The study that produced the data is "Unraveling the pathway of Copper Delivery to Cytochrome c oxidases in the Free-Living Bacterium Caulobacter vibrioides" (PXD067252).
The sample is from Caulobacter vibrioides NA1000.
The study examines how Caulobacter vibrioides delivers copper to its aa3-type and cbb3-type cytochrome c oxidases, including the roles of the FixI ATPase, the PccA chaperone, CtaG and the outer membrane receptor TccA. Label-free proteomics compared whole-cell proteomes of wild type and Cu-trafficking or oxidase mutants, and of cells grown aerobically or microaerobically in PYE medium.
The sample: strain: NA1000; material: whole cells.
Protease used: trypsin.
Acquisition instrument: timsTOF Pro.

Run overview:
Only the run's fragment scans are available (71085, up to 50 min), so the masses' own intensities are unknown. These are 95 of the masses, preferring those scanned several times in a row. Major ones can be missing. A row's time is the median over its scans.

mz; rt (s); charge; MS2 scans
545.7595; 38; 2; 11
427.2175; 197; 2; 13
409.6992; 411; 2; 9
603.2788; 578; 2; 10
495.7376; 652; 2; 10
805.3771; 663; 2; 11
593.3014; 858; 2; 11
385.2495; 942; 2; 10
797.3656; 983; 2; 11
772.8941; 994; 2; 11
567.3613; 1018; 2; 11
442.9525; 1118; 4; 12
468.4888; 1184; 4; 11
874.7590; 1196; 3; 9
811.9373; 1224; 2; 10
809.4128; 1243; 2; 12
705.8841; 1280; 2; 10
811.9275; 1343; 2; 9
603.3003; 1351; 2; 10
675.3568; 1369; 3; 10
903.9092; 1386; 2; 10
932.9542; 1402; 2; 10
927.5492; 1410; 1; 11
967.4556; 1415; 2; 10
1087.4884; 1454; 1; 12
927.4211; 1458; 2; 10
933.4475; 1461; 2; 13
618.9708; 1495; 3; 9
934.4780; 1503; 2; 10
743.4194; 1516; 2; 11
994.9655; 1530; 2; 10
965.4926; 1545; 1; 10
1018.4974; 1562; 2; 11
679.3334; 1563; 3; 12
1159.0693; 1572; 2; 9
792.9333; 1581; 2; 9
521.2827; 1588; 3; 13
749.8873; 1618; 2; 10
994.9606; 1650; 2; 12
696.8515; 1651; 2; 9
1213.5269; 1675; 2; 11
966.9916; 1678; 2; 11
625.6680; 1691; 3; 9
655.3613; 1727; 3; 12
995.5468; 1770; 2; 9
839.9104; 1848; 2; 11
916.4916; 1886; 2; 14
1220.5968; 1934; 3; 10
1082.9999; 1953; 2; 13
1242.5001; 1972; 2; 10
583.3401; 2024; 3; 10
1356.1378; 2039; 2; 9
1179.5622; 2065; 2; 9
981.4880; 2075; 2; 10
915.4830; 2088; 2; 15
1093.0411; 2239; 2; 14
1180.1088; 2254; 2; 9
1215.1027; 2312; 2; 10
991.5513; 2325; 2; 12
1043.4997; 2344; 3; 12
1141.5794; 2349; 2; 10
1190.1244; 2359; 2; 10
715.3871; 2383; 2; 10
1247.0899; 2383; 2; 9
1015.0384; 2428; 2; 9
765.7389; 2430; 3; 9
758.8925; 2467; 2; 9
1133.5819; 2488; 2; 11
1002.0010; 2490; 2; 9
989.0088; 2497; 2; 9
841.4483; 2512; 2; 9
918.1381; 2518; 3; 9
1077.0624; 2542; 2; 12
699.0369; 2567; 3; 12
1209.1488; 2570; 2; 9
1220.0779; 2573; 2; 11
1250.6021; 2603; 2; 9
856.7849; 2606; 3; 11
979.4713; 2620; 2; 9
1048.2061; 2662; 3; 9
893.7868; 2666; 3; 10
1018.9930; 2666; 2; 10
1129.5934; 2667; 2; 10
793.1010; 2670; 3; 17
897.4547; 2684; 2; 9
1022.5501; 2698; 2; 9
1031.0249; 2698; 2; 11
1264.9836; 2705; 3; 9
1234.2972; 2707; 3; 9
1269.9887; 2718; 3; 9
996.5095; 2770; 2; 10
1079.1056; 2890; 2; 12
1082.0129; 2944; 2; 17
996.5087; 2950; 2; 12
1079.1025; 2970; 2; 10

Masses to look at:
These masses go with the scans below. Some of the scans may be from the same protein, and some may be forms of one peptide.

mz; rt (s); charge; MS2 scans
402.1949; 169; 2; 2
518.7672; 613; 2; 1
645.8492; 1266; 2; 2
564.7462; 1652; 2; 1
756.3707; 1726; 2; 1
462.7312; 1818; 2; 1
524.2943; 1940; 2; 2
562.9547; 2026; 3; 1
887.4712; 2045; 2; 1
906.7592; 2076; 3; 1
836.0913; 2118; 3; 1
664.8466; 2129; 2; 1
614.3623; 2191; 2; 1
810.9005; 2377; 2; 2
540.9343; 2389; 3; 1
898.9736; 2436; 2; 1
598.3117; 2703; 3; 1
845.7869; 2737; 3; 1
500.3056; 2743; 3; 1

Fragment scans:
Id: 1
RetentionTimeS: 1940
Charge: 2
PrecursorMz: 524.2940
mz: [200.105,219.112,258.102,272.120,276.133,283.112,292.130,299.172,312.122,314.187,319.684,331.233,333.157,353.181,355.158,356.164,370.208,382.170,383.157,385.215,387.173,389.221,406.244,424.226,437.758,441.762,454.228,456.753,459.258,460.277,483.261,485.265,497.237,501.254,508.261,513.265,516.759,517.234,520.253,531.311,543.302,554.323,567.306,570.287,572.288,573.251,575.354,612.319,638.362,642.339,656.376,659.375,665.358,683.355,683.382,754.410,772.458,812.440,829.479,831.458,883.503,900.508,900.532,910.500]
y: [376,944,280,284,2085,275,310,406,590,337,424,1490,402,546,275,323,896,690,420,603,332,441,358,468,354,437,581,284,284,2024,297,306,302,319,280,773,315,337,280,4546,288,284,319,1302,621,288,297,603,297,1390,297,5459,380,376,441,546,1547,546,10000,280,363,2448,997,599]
Peptide: FAGLQAEALK
Confidence: confident, 99%
Marked peaks: 829.479 y8 | 659.375 y6 | 531.311 y5 | 900.508 y9 | 276.133 b3 | 460.277 y4 | 772.458 y7 | 331.233 y3 | 642.339 y6-NH3 | 219.112 b2 | 370.208 internal-AGLQ | 812.440 y8-NH3 | 389.221 b4 | 441.762 y9-H2O++ | 299.172 internal-GLQ | 883.503 y9-NH3 | 406.244 y8-H2O++

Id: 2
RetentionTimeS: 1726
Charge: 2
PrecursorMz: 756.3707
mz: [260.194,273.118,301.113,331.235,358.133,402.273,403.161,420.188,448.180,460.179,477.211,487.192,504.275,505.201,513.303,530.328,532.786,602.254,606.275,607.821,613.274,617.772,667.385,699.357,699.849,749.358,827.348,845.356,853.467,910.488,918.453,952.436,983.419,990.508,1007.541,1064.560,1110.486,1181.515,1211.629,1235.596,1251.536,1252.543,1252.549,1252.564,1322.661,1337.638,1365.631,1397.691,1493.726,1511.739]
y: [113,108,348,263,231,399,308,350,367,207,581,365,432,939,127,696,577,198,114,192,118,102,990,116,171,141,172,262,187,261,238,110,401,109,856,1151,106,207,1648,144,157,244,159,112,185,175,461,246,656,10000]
Peptide: GGGEFGPGWHQAALK
Confidence: confident, 99%
Marked peaks: 1511.739 precursor | 1211.629 y11 | 1064.560 y10 | 667.385 y6 | 505.201 b6 | 1007.541 y9 | 530.328 y5 | 477.211 a6 | 532.786 y10++ | 1365.631 b14 | 504.275 y9++ | 402.273 y4 | 448.180 b5 | 487.192 b6-H2O | 420.188 a5 | 301.113 b4 | 331.235 y3 | 845.356 b9 | 910.488 y8 | 1397.691 y13 | 1181.515 b12 | 602.254 b7 | 853.467 y7 | 1322.661 y12-H2O | 1337.638 a14 | 827.348 b9-H2O | 1252.549 b13 | 513.303 y5-NH3 | 699.357 y13++ | 606.275 internal-PGWHQ | 260.194 y2 | 990.508 y9-NH3 | 273.118 a4 | 1110.486 b11 | 617.772 b13-H2O++

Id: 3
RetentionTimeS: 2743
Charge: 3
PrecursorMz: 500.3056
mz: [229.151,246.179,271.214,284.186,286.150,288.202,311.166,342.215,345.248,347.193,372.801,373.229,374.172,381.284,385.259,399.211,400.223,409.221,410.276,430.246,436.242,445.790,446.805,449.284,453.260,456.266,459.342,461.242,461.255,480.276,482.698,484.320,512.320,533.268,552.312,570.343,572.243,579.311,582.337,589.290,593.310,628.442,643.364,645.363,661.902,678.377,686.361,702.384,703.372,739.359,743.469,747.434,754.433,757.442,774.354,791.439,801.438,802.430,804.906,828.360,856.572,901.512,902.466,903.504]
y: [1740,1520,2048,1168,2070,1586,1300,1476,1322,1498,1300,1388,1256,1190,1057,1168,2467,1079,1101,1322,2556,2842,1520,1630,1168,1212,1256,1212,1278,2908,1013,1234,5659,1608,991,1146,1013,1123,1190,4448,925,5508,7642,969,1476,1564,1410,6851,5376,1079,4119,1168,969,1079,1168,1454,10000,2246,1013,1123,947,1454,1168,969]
Peptide: KGGIVGMLDGLLVVK
Confidence: probable, 90%
Marked peaks: 643.364 b7 | 512.320 b6 | 628.442 y6 | 743.469 y7 | 436.242 b9++ | 229.151 y2-NH3 | 246.179 y2 | 345.248 y3

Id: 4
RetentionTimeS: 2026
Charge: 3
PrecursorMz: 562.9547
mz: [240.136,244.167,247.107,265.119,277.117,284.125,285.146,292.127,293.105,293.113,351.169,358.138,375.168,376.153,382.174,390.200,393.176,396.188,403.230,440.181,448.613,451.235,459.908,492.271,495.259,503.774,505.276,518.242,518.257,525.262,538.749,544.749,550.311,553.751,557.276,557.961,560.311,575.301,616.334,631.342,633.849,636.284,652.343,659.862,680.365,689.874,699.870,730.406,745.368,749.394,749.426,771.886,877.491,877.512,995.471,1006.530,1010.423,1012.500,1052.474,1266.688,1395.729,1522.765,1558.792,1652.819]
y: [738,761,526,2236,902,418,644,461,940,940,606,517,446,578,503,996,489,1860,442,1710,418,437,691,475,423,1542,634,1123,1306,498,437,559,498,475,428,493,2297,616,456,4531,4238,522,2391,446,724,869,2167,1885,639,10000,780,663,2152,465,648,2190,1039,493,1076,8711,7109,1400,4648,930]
Peptide: GAYEFLEKPFKSDR
Confidence: confident, 99%
Marked peaks: 749.394 y6 | 1266.688 y10 | 1395.729 y11 | 1558.792 y12 | 633.849 y10++ | 652.343 y5 | 560.311 y9++ | 265.119 internal-YE-CO | 1006.530 y8 | 877.491 y7 | 440.181 internal-YEF | 503.774 y8++ | 518.257 b9++ | 390.200 internal-EFL | 293.113 internal-YE | 277.117 internal-EF | 505.276 y4 | 292.127 b3 | 557.276 precursor-NH3+++ | 495.259 y8-NH3++

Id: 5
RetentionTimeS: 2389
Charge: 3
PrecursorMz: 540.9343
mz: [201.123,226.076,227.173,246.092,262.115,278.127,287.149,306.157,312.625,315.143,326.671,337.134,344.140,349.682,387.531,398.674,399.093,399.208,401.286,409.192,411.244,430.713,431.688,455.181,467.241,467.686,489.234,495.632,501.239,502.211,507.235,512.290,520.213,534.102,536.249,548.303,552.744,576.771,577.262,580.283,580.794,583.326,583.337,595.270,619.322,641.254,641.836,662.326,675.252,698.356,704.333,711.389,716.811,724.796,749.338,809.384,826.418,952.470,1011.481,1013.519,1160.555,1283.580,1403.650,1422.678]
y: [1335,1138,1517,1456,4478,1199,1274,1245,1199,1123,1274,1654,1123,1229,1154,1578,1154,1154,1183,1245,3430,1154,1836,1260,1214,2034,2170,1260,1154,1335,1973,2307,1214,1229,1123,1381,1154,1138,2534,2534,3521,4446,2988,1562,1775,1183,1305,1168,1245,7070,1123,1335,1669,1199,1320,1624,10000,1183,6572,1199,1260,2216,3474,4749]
Peptide: TVFNFWQDATHVR
Confidence: confident, 99%
Marked peaks: 826.418 y7 | 698.356 y6 | 583.326 y5 | 1403.650 y11-NH3 | 411.244 y3 | 580.283 y9++ | 512.290 y4 | 809.384 y7-NH3 | 201.123 b2 | 349.682 y6++

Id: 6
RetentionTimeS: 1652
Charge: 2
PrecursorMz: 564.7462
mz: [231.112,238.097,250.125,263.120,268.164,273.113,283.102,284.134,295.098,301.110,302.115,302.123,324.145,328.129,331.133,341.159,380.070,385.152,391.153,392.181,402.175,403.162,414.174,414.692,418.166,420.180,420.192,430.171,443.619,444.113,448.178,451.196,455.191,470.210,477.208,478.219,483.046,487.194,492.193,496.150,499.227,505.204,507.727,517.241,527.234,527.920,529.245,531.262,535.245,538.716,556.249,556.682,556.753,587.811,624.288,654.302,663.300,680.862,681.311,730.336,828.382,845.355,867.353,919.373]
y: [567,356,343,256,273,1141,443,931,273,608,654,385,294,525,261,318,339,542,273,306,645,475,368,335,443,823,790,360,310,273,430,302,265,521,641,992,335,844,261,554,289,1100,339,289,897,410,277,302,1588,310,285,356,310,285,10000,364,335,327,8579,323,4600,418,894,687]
Relative to scan 2, the neutral mass is about 383.25 Da lighter. Recurring here: that scan's b4, b5, b6 and b9. Moved by the same mass: that scan's y6 to 284.134 (y2 here), y7 to 470.210 (y3 here), y8 to 527.234 (y4 here), y9 to 624.288 (y5 here), y10 to 681.311 (y6 here).
Peptide: GGGEFGPGWHQ
Confidence: confident, 99%
Marked peaks: 624.288 y5 | 681.311 y6 | 828.382 y7 | 505.204 b6 | 478.219 internal-PGWH | 284.134 y2 | 527.234 y4 | 487.194 b6-H2O | 477.208 a6 | 301.110 b4 | 470.210 y3 | 283.102 b4-H2O | 448.178 b5 | 845.355 b9 | 430.171 b5-H2O | 507.727 y9++ | 414.692 y7++ | 341.159 y6++ | 324.145 internal-WH

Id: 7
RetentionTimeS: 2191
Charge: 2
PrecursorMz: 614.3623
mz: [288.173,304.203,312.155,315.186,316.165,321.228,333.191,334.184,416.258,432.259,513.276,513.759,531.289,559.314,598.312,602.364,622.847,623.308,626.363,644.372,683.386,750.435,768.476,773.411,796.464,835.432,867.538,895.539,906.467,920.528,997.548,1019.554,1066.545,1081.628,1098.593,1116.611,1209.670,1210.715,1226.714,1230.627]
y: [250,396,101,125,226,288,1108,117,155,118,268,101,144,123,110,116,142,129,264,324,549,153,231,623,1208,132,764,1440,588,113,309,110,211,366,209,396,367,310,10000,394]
Peptide: RQEVLGLVWK
Confidence: confident, 99%
Marked peaks: 895.539 b8 | 796.464 b7 | 333.191 y2 | 867.538 a8 | 683.386 b6 | 1081.628 b9 | 513.276 b4 | 626.363 b5 | 768.476 a7 | 316.165 y2-NH3 | 432.259 y3 | 602.364 y5

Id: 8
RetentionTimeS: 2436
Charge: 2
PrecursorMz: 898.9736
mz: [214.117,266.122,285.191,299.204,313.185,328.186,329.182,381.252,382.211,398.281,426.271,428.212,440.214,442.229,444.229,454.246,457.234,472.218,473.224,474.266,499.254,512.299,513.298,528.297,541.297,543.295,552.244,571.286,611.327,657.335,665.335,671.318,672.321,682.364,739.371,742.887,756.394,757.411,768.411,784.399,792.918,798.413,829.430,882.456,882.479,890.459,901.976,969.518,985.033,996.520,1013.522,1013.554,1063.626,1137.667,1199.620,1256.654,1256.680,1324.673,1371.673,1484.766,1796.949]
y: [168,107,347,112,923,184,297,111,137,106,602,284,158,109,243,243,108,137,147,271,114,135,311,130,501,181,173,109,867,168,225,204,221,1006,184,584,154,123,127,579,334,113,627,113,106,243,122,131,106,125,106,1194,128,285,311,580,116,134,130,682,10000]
Peptide: GGVVIDGWIAFAHQQAK
Confidence: confident, 99%
Marked peaks: 1796.949 precursor | 1013.554 y9 | 682.364 y6 | 313.185 b4 | 611.327 y5 | 1484.766 y13 | 829.430 y7 | 426.271 b5 | 742.887 y13++ | 1256.654 y11 | 784.399 b8 | 541.297 b6 | 285.191 a4 | 1199.620 y10 | 329.182 y3-NH3 | 474.266 y4 | 890.459 precursor-NH3++ | 665.335 y6-NH3 | 328.186 internal-VID | 214.117 b3 | 472.218 internal-IDGW | 1371.673 y12 | 996.520 y9-NH3 | 442.229 y8-NH3++ | 457.234 y4-NH3

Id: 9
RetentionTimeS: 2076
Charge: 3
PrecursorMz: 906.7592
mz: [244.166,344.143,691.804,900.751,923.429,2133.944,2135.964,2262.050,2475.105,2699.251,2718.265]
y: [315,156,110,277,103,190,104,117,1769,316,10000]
Peptide: LDDLKVDNLYFENTDGGHANGADPK
Confidence: probable, 90%
Marked peaks: 2718.265 precursor | 2475.105 b23 | 244.166 y2 | 900.751 precursor-H2O+++ | 2133.944 y20 | 344.143 b3 | 2262.050 y21 | 691.804 y14++ | 923.429 y10

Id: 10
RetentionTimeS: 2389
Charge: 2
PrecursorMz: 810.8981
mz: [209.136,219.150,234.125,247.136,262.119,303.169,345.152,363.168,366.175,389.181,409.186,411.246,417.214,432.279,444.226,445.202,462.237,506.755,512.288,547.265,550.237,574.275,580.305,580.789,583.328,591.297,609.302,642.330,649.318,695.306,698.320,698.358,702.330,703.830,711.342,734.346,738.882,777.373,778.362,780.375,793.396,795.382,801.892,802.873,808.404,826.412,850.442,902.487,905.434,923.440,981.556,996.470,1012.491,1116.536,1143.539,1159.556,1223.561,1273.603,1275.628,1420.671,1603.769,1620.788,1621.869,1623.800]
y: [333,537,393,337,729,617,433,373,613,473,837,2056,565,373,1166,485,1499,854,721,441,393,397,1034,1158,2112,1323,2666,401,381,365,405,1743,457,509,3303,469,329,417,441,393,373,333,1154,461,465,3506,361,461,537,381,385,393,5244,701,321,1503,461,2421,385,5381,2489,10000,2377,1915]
Same neutral mass as scan 5, at another charge and at about the same time. Shared peaks include that scan's y3, y4, y5, y6 and y7.
Peptide: TVFNFWQDATHVR
Confidence: confident, 99%
Marked peaks: 1620.788 precursor | 1420.671 y11 | 1012.491 y8 | 826.412 y7 | 609.302 b5 | 1273.603 y10 | 583.328 y5 | 411.246 y3 | 698.358 y6 | 1159.556 y9 | 462.237 b4 | 591.297 b5-H2O | 444.226 b4-H2O | 801.892 precursor-H2O++ | 506.755 y8++ | 409.186 internal-FNF | 262.119 internal-FN | 512.288 y4 | 905.434 b7-H2O | 445.202 b4-NH3 | 808.404 y7-H2O | 702.330 y11-NH3++ | 778.362 b6-NH3 | 777.373 b6-H2O | 234.125 internal-FN-CO | 923.440 b7 | 795.382 b6

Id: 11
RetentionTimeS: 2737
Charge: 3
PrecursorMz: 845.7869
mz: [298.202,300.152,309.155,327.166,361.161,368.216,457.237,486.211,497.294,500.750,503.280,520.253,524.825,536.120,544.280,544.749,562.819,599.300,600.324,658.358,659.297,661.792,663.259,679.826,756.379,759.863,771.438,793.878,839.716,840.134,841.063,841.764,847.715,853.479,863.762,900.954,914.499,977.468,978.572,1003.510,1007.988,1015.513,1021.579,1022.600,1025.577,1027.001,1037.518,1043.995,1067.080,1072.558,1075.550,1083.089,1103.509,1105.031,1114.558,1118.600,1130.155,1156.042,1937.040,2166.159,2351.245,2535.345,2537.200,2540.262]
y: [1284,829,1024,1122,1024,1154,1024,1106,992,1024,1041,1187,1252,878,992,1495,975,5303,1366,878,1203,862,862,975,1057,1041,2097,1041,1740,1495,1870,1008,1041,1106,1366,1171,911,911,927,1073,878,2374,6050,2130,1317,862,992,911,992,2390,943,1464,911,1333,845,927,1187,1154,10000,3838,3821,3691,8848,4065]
Peptide: ALDADLPVIMISGHGNIETAVSAIK
Confidence: possible, 60%
Marked peaks: 1937.040 y19 | 599.300 b6 | 2351.245 y23 | 2535.345 precursor | 1083.089 y21++ | 1025.577 y20++ | 486.211 b5 | 1118.600 y22++ | 300.152 b3

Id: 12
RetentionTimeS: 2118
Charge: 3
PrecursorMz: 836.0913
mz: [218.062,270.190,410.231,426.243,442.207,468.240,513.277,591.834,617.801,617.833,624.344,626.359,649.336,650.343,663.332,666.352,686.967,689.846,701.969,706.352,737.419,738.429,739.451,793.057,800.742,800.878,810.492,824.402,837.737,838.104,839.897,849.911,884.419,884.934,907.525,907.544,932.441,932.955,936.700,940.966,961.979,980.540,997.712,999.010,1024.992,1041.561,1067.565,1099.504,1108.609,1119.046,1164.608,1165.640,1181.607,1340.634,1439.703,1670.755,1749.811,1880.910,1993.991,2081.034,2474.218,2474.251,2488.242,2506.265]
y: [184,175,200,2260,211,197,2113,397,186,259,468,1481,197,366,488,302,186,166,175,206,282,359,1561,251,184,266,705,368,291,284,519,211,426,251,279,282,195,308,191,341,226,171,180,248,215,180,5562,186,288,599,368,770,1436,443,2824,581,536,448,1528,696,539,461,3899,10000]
Peptide: LRPGAEIVASNGC[+57.0215]NPC[+57.0215]AILSPGPR
Confidence: confident, 99%
Marked peaks: 2506.265 precursor | 1067.565 y10 | 1439.703 b14 | 426.243 y4 | 513.277 y5 | 739.451 y7 | 1993.991 b19 | 626.359 y6 | 1181.607 y11 | 1165.640 b12 | 810.492 y8 | 2081.034 b20 | 1119.046 y22++ | 1670.755 y16 | 1749.811 b17-H2O | 839.897 b16-H2O++ | 663.332 b13++ | 624.344 b6 | 1880.910 b18 | 884.419 b17++ | 940.966 b18++ | 932.955 y18-H2O++ | 1108.609 b11 | 737.419 b7 | 907.544 b9 | 932.441 b18-NH3++ | 270.190 b2

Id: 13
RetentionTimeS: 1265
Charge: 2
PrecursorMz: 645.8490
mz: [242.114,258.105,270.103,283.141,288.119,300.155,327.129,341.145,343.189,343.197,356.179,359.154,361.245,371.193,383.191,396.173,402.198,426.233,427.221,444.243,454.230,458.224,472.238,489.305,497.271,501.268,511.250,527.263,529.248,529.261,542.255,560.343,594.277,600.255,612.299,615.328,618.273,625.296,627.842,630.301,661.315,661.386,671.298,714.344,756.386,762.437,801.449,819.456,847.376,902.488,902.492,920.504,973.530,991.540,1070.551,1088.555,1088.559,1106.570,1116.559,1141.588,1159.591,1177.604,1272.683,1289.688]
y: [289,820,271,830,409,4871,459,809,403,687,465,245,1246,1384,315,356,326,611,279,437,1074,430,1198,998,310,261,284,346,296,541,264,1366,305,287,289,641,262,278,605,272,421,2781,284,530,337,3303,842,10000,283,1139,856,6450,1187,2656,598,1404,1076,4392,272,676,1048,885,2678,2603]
Peptide: LADATGTTAQTIK
Confidence: confident, 99%
Marked peaks: 819.456 y8 | 920.504 y9 | 300.155 b3 | 1106.570 y11 | 762.437 y7 | 661.386 y6 | 991.540 y10 | 371.193 b4 | 560.343 y5 | 361.245 y3 | 472.238 b5 | 973.530 y10-H2O | 1088.559 y11-H2O | 454.230 b5-H2O | 1159.591 y12-H2O | 489.305 y4 | 1177.604 y12 | 902.492 y9-H2O | 801.449 y8-H2O | 343.197 a4 | 529.261 b6 | 444.243 a5 | 288.119 internal-DAT | 402.198 internal-TTAQ | 612.299 b7-H2O | 511.250 b6-H2O | 630.301 b7 | 501.268 a6 | 359.154 internal-ADAT

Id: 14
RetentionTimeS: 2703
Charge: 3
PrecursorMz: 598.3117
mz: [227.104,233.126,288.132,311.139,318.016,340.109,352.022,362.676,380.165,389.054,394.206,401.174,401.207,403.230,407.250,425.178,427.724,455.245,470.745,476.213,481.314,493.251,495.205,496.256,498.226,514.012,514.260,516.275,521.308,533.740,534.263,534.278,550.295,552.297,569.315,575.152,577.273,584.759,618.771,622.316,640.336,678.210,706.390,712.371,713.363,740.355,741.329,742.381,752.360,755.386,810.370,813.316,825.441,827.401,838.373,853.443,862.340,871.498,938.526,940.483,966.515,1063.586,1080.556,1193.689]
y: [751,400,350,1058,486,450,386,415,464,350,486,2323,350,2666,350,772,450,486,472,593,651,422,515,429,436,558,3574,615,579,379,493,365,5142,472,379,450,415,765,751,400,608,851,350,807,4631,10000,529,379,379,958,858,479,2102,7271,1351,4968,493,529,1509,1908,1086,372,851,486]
Peptide: REDIPELINYFVER
Confidence: confident, 99%
Marked peaks: 740.355 b6 | 827.401 y6 | 550.295 y4 | 853.443 b7 | 713.363 y5 | 514.260 b4 | 403.230 y3 | 401.174 b3 | 825.441 a7 | 940.483 y7 | 938.526 a8 | 966.515 b8 | 311.139 internal-YF | 810.370 y6-NH3 | 1080.556 b9 | 425.178 internal-NYF | 227.104 internal-PE | 640.336 y10++ | 470.745 y7++ | 496.256 b4-H2O | 622.316 b10++

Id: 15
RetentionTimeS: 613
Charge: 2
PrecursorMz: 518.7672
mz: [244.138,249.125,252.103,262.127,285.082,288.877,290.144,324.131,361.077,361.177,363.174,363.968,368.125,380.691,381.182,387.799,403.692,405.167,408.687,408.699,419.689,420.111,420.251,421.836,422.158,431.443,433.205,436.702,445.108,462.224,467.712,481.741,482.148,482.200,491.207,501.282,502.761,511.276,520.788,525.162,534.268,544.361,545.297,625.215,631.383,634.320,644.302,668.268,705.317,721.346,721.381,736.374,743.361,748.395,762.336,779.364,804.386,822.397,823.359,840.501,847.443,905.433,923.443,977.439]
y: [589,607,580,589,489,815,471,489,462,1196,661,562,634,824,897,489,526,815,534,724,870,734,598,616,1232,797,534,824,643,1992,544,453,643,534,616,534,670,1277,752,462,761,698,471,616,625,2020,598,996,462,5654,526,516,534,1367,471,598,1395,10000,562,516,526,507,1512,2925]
Peptide: ITTSTKDDR
Confidence: confident, 99%
Marked peaks: 822.397 y7 | 721.346 y6 | 634.320 y5 | 462.224 y8++ | 923.443 y8 | 804.386 y7-H2O | 361.177 y6++ | 405.167 y3 | 905.433 y8-H2O | 290.144 y2

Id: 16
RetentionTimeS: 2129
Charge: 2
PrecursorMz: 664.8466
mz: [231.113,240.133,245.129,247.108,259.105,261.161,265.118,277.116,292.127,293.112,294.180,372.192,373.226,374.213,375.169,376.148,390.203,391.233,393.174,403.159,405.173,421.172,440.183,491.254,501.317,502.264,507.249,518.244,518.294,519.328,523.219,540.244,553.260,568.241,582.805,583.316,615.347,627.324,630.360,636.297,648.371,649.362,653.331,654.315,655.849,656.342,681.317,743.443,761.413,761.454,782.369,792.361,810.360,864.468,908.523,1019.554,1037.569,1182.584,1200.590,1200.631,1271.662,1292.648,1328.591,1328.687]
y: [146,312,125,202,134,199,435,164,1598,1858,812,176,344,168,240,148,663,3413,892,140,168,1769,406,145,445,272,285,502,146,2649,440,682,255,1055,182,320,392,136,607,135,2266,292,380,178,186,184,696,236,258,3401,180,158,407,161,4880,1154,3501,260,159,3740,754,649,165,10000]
Against scan 4, this peptide measures about 358.16 Da lighter. Shared peaks include that scan's b3. Shifted by that mass: that scan's y5 to 294.180 (y2 here), y6 to 391.233 (y3 here), y7 to 519.328 (y4 here), y8 to 648.371 (y5 here), y10 to 908.523 (y7 here).
Peptide: GAYEFLEKPFK
Confidence: confident, 99%
Marked peaks: 1328.687 precursor | 908.523 y7 | 1200.631 y9 | 1037.569 y8 | 391.233 y3 | 761.454 y6 | 519.328 y4 | 648.371 y5 | 293.112 internal-YE | 421.172 b4 | 292.127 b3 | 1019.554 y8-H2O | 568.241 b5 | 393.174 a4 | 294.180 y2 | 1271.662 y10 | 681.317 b6 | 540.244 a5 | 390.203 internal-EFL | 630.360 y5-H2O | 501.317 y4-H2O | 265.118 internal-YE-CO | 810.360 b7 | 440.183 internal-YEF | 653.331 a6 | 373.226 y3-H2O | 502.264 internal-EKPF | 1182.584 b10 | 743.443 y6-H2O | 261.161 internal-FL | 655.849 precursor-H2O++ | 656.342 precursor-NH3++ | 782.369 a7 | 372.192 internal-EFL-H2O | 374.213 y3-NH3 | 277.116 internal-EF | 792.361 b7-H2O | 518.294 internal-FLEK | 403.159 b4-H2O | 627.324 y10-H2O++ | 259.105 internal-EF-H2O | 245.129 internal-PF

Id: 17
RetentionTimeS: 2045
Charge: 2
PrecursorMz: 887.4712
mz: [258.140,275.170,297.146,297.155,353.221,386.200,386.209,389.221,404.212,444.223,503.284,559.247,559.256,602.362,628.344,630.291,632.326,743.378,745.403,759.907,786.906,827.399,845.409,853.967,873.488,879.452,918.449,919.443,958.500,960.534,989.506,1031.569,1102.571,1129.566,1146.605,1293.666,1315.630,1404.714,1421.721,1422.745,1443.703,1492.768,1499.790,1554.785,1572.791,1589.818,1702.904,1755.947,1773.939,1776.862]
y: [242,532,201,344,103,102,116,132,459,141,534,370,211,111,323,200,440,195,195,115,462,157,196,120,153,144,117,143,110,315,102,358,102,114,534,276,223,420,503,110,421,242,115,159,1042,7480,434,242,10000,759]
Peptide: ALPAQFDASKLEVEQK
Confidence: confident, 99%
Marked peaks: 1773.939 precursor | 1589.818 y14 | 1572.791 y14-NH3 | 503.284 y4 | 1146.605 y10 | 275.170 y2 | 1421.721 y12 | 786.906 y14-NH3++ | 404.212 y3 | 632.326 y5 | 1702.904 y15 | 1404.714 y12-NH3 | 559.247 internal-PAQFD | 1031.569 y9 | 297.155 internal-PAQ | 628.344 b6 | 960.534 y8 | 1293.666 y11 | 258.140 y2-NH3 | 1492.768 y13 | 630.291 internal-PAQFDA | 743.378 b7 | 745.403 y6 | 873.488 y7 | 444.223 internal-PAQF | 1499.790 b14 | 1129.566 y10-NH3 | 353.221 b4 | 386.200 y3-H2O

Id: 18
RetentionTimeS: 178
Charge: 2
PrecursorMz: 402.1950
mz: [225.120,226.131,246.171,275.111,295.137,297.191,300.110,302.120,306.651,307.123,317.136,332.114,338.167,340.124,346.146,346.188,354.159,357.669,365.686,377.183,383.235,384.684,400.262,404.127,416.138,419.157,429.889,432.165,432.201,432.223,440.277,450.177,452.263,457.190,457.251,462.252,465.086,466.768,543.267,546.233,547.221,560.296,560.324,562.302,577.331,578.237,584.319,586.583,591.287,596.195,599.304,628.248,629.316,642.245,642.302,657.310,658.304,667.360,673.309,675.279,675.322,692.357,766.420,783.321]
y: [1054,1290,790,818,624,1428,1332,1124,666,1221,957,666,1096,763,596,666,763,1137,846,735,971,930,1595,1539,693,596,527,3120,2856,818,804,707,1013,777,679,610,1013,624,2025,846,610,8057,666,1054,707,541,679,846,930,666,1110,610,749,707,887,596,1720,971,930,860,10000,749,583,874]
Peptide: GADC[+57.0215]RPK
Confidence: likely, 80%
Marked peaks: 675.322 y5 | 560.296 y4 | 432.165 internal-DC[+57.0215]R | 543.267 y4-NH3 | 658.304 y5-NH3 | 400.262 y3 | 404.127 b4 | 338.167 y5++ | 383.235 y3-NH3 | 657.310 y5-H2O

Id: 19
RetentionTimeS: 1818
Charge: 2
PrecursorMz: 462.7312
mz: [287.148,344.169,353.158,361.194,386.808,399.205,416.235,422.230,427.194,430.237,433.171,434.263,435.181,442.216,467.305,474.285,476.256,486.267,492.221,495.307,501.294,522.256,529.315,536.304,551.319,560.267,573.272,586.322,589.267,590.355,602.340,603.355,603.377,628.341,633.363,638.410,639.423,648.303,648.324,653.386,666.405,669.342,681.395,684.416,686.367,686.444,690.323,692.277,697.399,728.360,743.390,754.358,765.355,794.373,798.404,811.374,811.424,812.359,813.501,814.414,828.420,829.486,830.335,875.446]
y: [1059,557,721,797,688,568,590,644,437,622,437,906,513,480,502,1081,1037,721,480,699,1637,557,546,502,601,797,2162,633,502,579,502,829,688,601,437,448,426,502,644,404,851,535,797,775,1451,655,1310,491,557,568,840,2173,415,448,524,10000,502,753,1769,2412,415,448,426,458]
Peptide: LGFRPDGY
Confidence: confident, 99%
Marked peaks: 811.374 y7 | 754.358 y6 | 686.367 b6 | 474.285 b4 | 743.390 b7 | 669.342 b6-NH3 | 433.171 y4-H2O

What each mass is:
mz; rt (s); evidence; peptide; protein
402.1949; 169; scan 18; GADC[+57.0215]RPK (uncertain); Prolyl endopeptidase family (A0A0H3CCK4), if the peptide is right
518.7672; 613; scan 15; ITTSTKDDR; Prolyl endopeptidase family (A0A0H3CCK4)
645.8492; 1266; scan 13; LADATGTTAQTIK; Prolyl endopeptidase family (A0A0H3CCK4)
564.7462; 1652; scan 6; GGGEFGPGWHQ; Prolyl endopeptidase family (A0A0H3CCK4)
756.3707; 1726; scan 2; GGGEFGPGWHQAALK; Prolyl endopeptidase family (A0A0H3CCK4)
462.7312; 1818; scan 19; LGFRPDGY; Acetyltransferase, GNAT family (A0A0H3C8U3)
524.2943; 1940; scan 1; FAGLQAEALK; Prolyl endopeptidase family (A0A0H3CCK4)
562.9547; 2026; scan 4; GAYEFLEKPFKSDR; ntrX
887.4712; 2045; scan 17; ALPAQFDASKLEVEQK; Prolyl endopeptidase family (A0A0H3CCK4)
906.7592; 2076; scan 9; LDDLKVDNLYFENTDGGHANGADPK; Prolyl endopeptidase family (A0A0H3CCK4)
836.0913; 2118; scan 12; LRPGAEIVASNGC[+57.0215]NPC[+57.0215]AILSPGPR; Prolyl endopeptidase family (A0A0H3CCK4)
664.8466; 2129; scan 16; GAYEFLEKPFK; ntrX
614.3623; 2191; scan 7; RQEVLGLVWK; Nucleoside permease nupC (A0A0H3C8D8)
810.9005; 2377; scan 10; TVFNFWQDATHVR; Prolyl endopeptidase family (A0A0H3CCK4)
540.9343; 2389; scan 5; TVFNFWQDATHVR; Prolyl endopeptidase family (A0A0H3CCK4)
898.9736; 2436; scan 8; GGVVIDGWIAFAHQQAK; Uncharacterized protein (A0A0H3ICZ4)
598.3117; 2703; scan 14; REDIPELINYFVER; ntrX
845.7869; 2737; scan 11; ALDADLPVIMISGHGNIETAVSAIK (uncertain); ntrX, if the peptide is right
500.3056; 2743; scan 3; KGGIVGMLDGLLVVK; Prolyl endopeptidase family (A0A0H3CCK4)

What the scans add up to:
- Scans 1, 2, 3, 5, 6, 9, 10, 12, 13, 15 and 17: 10 peptides of Prolyl endopeptidase family (CCNA_03801, A0A0H3CCK4). These scans cover residues 106-115, 132-144, 331-345, 370-393, 469-497, 563-577, 688-696 and 709-733 of its 753 residues. Scan 18 may belong here too.
- Scans 4, 14 and 16: 3 peptides of Nitrogen assimilation regulatory protein ntrX (ntrX, A0A0H3C963). These scans cover residues 98-111 and 314-327 of its 462 residues. Scan 11 may belong here too.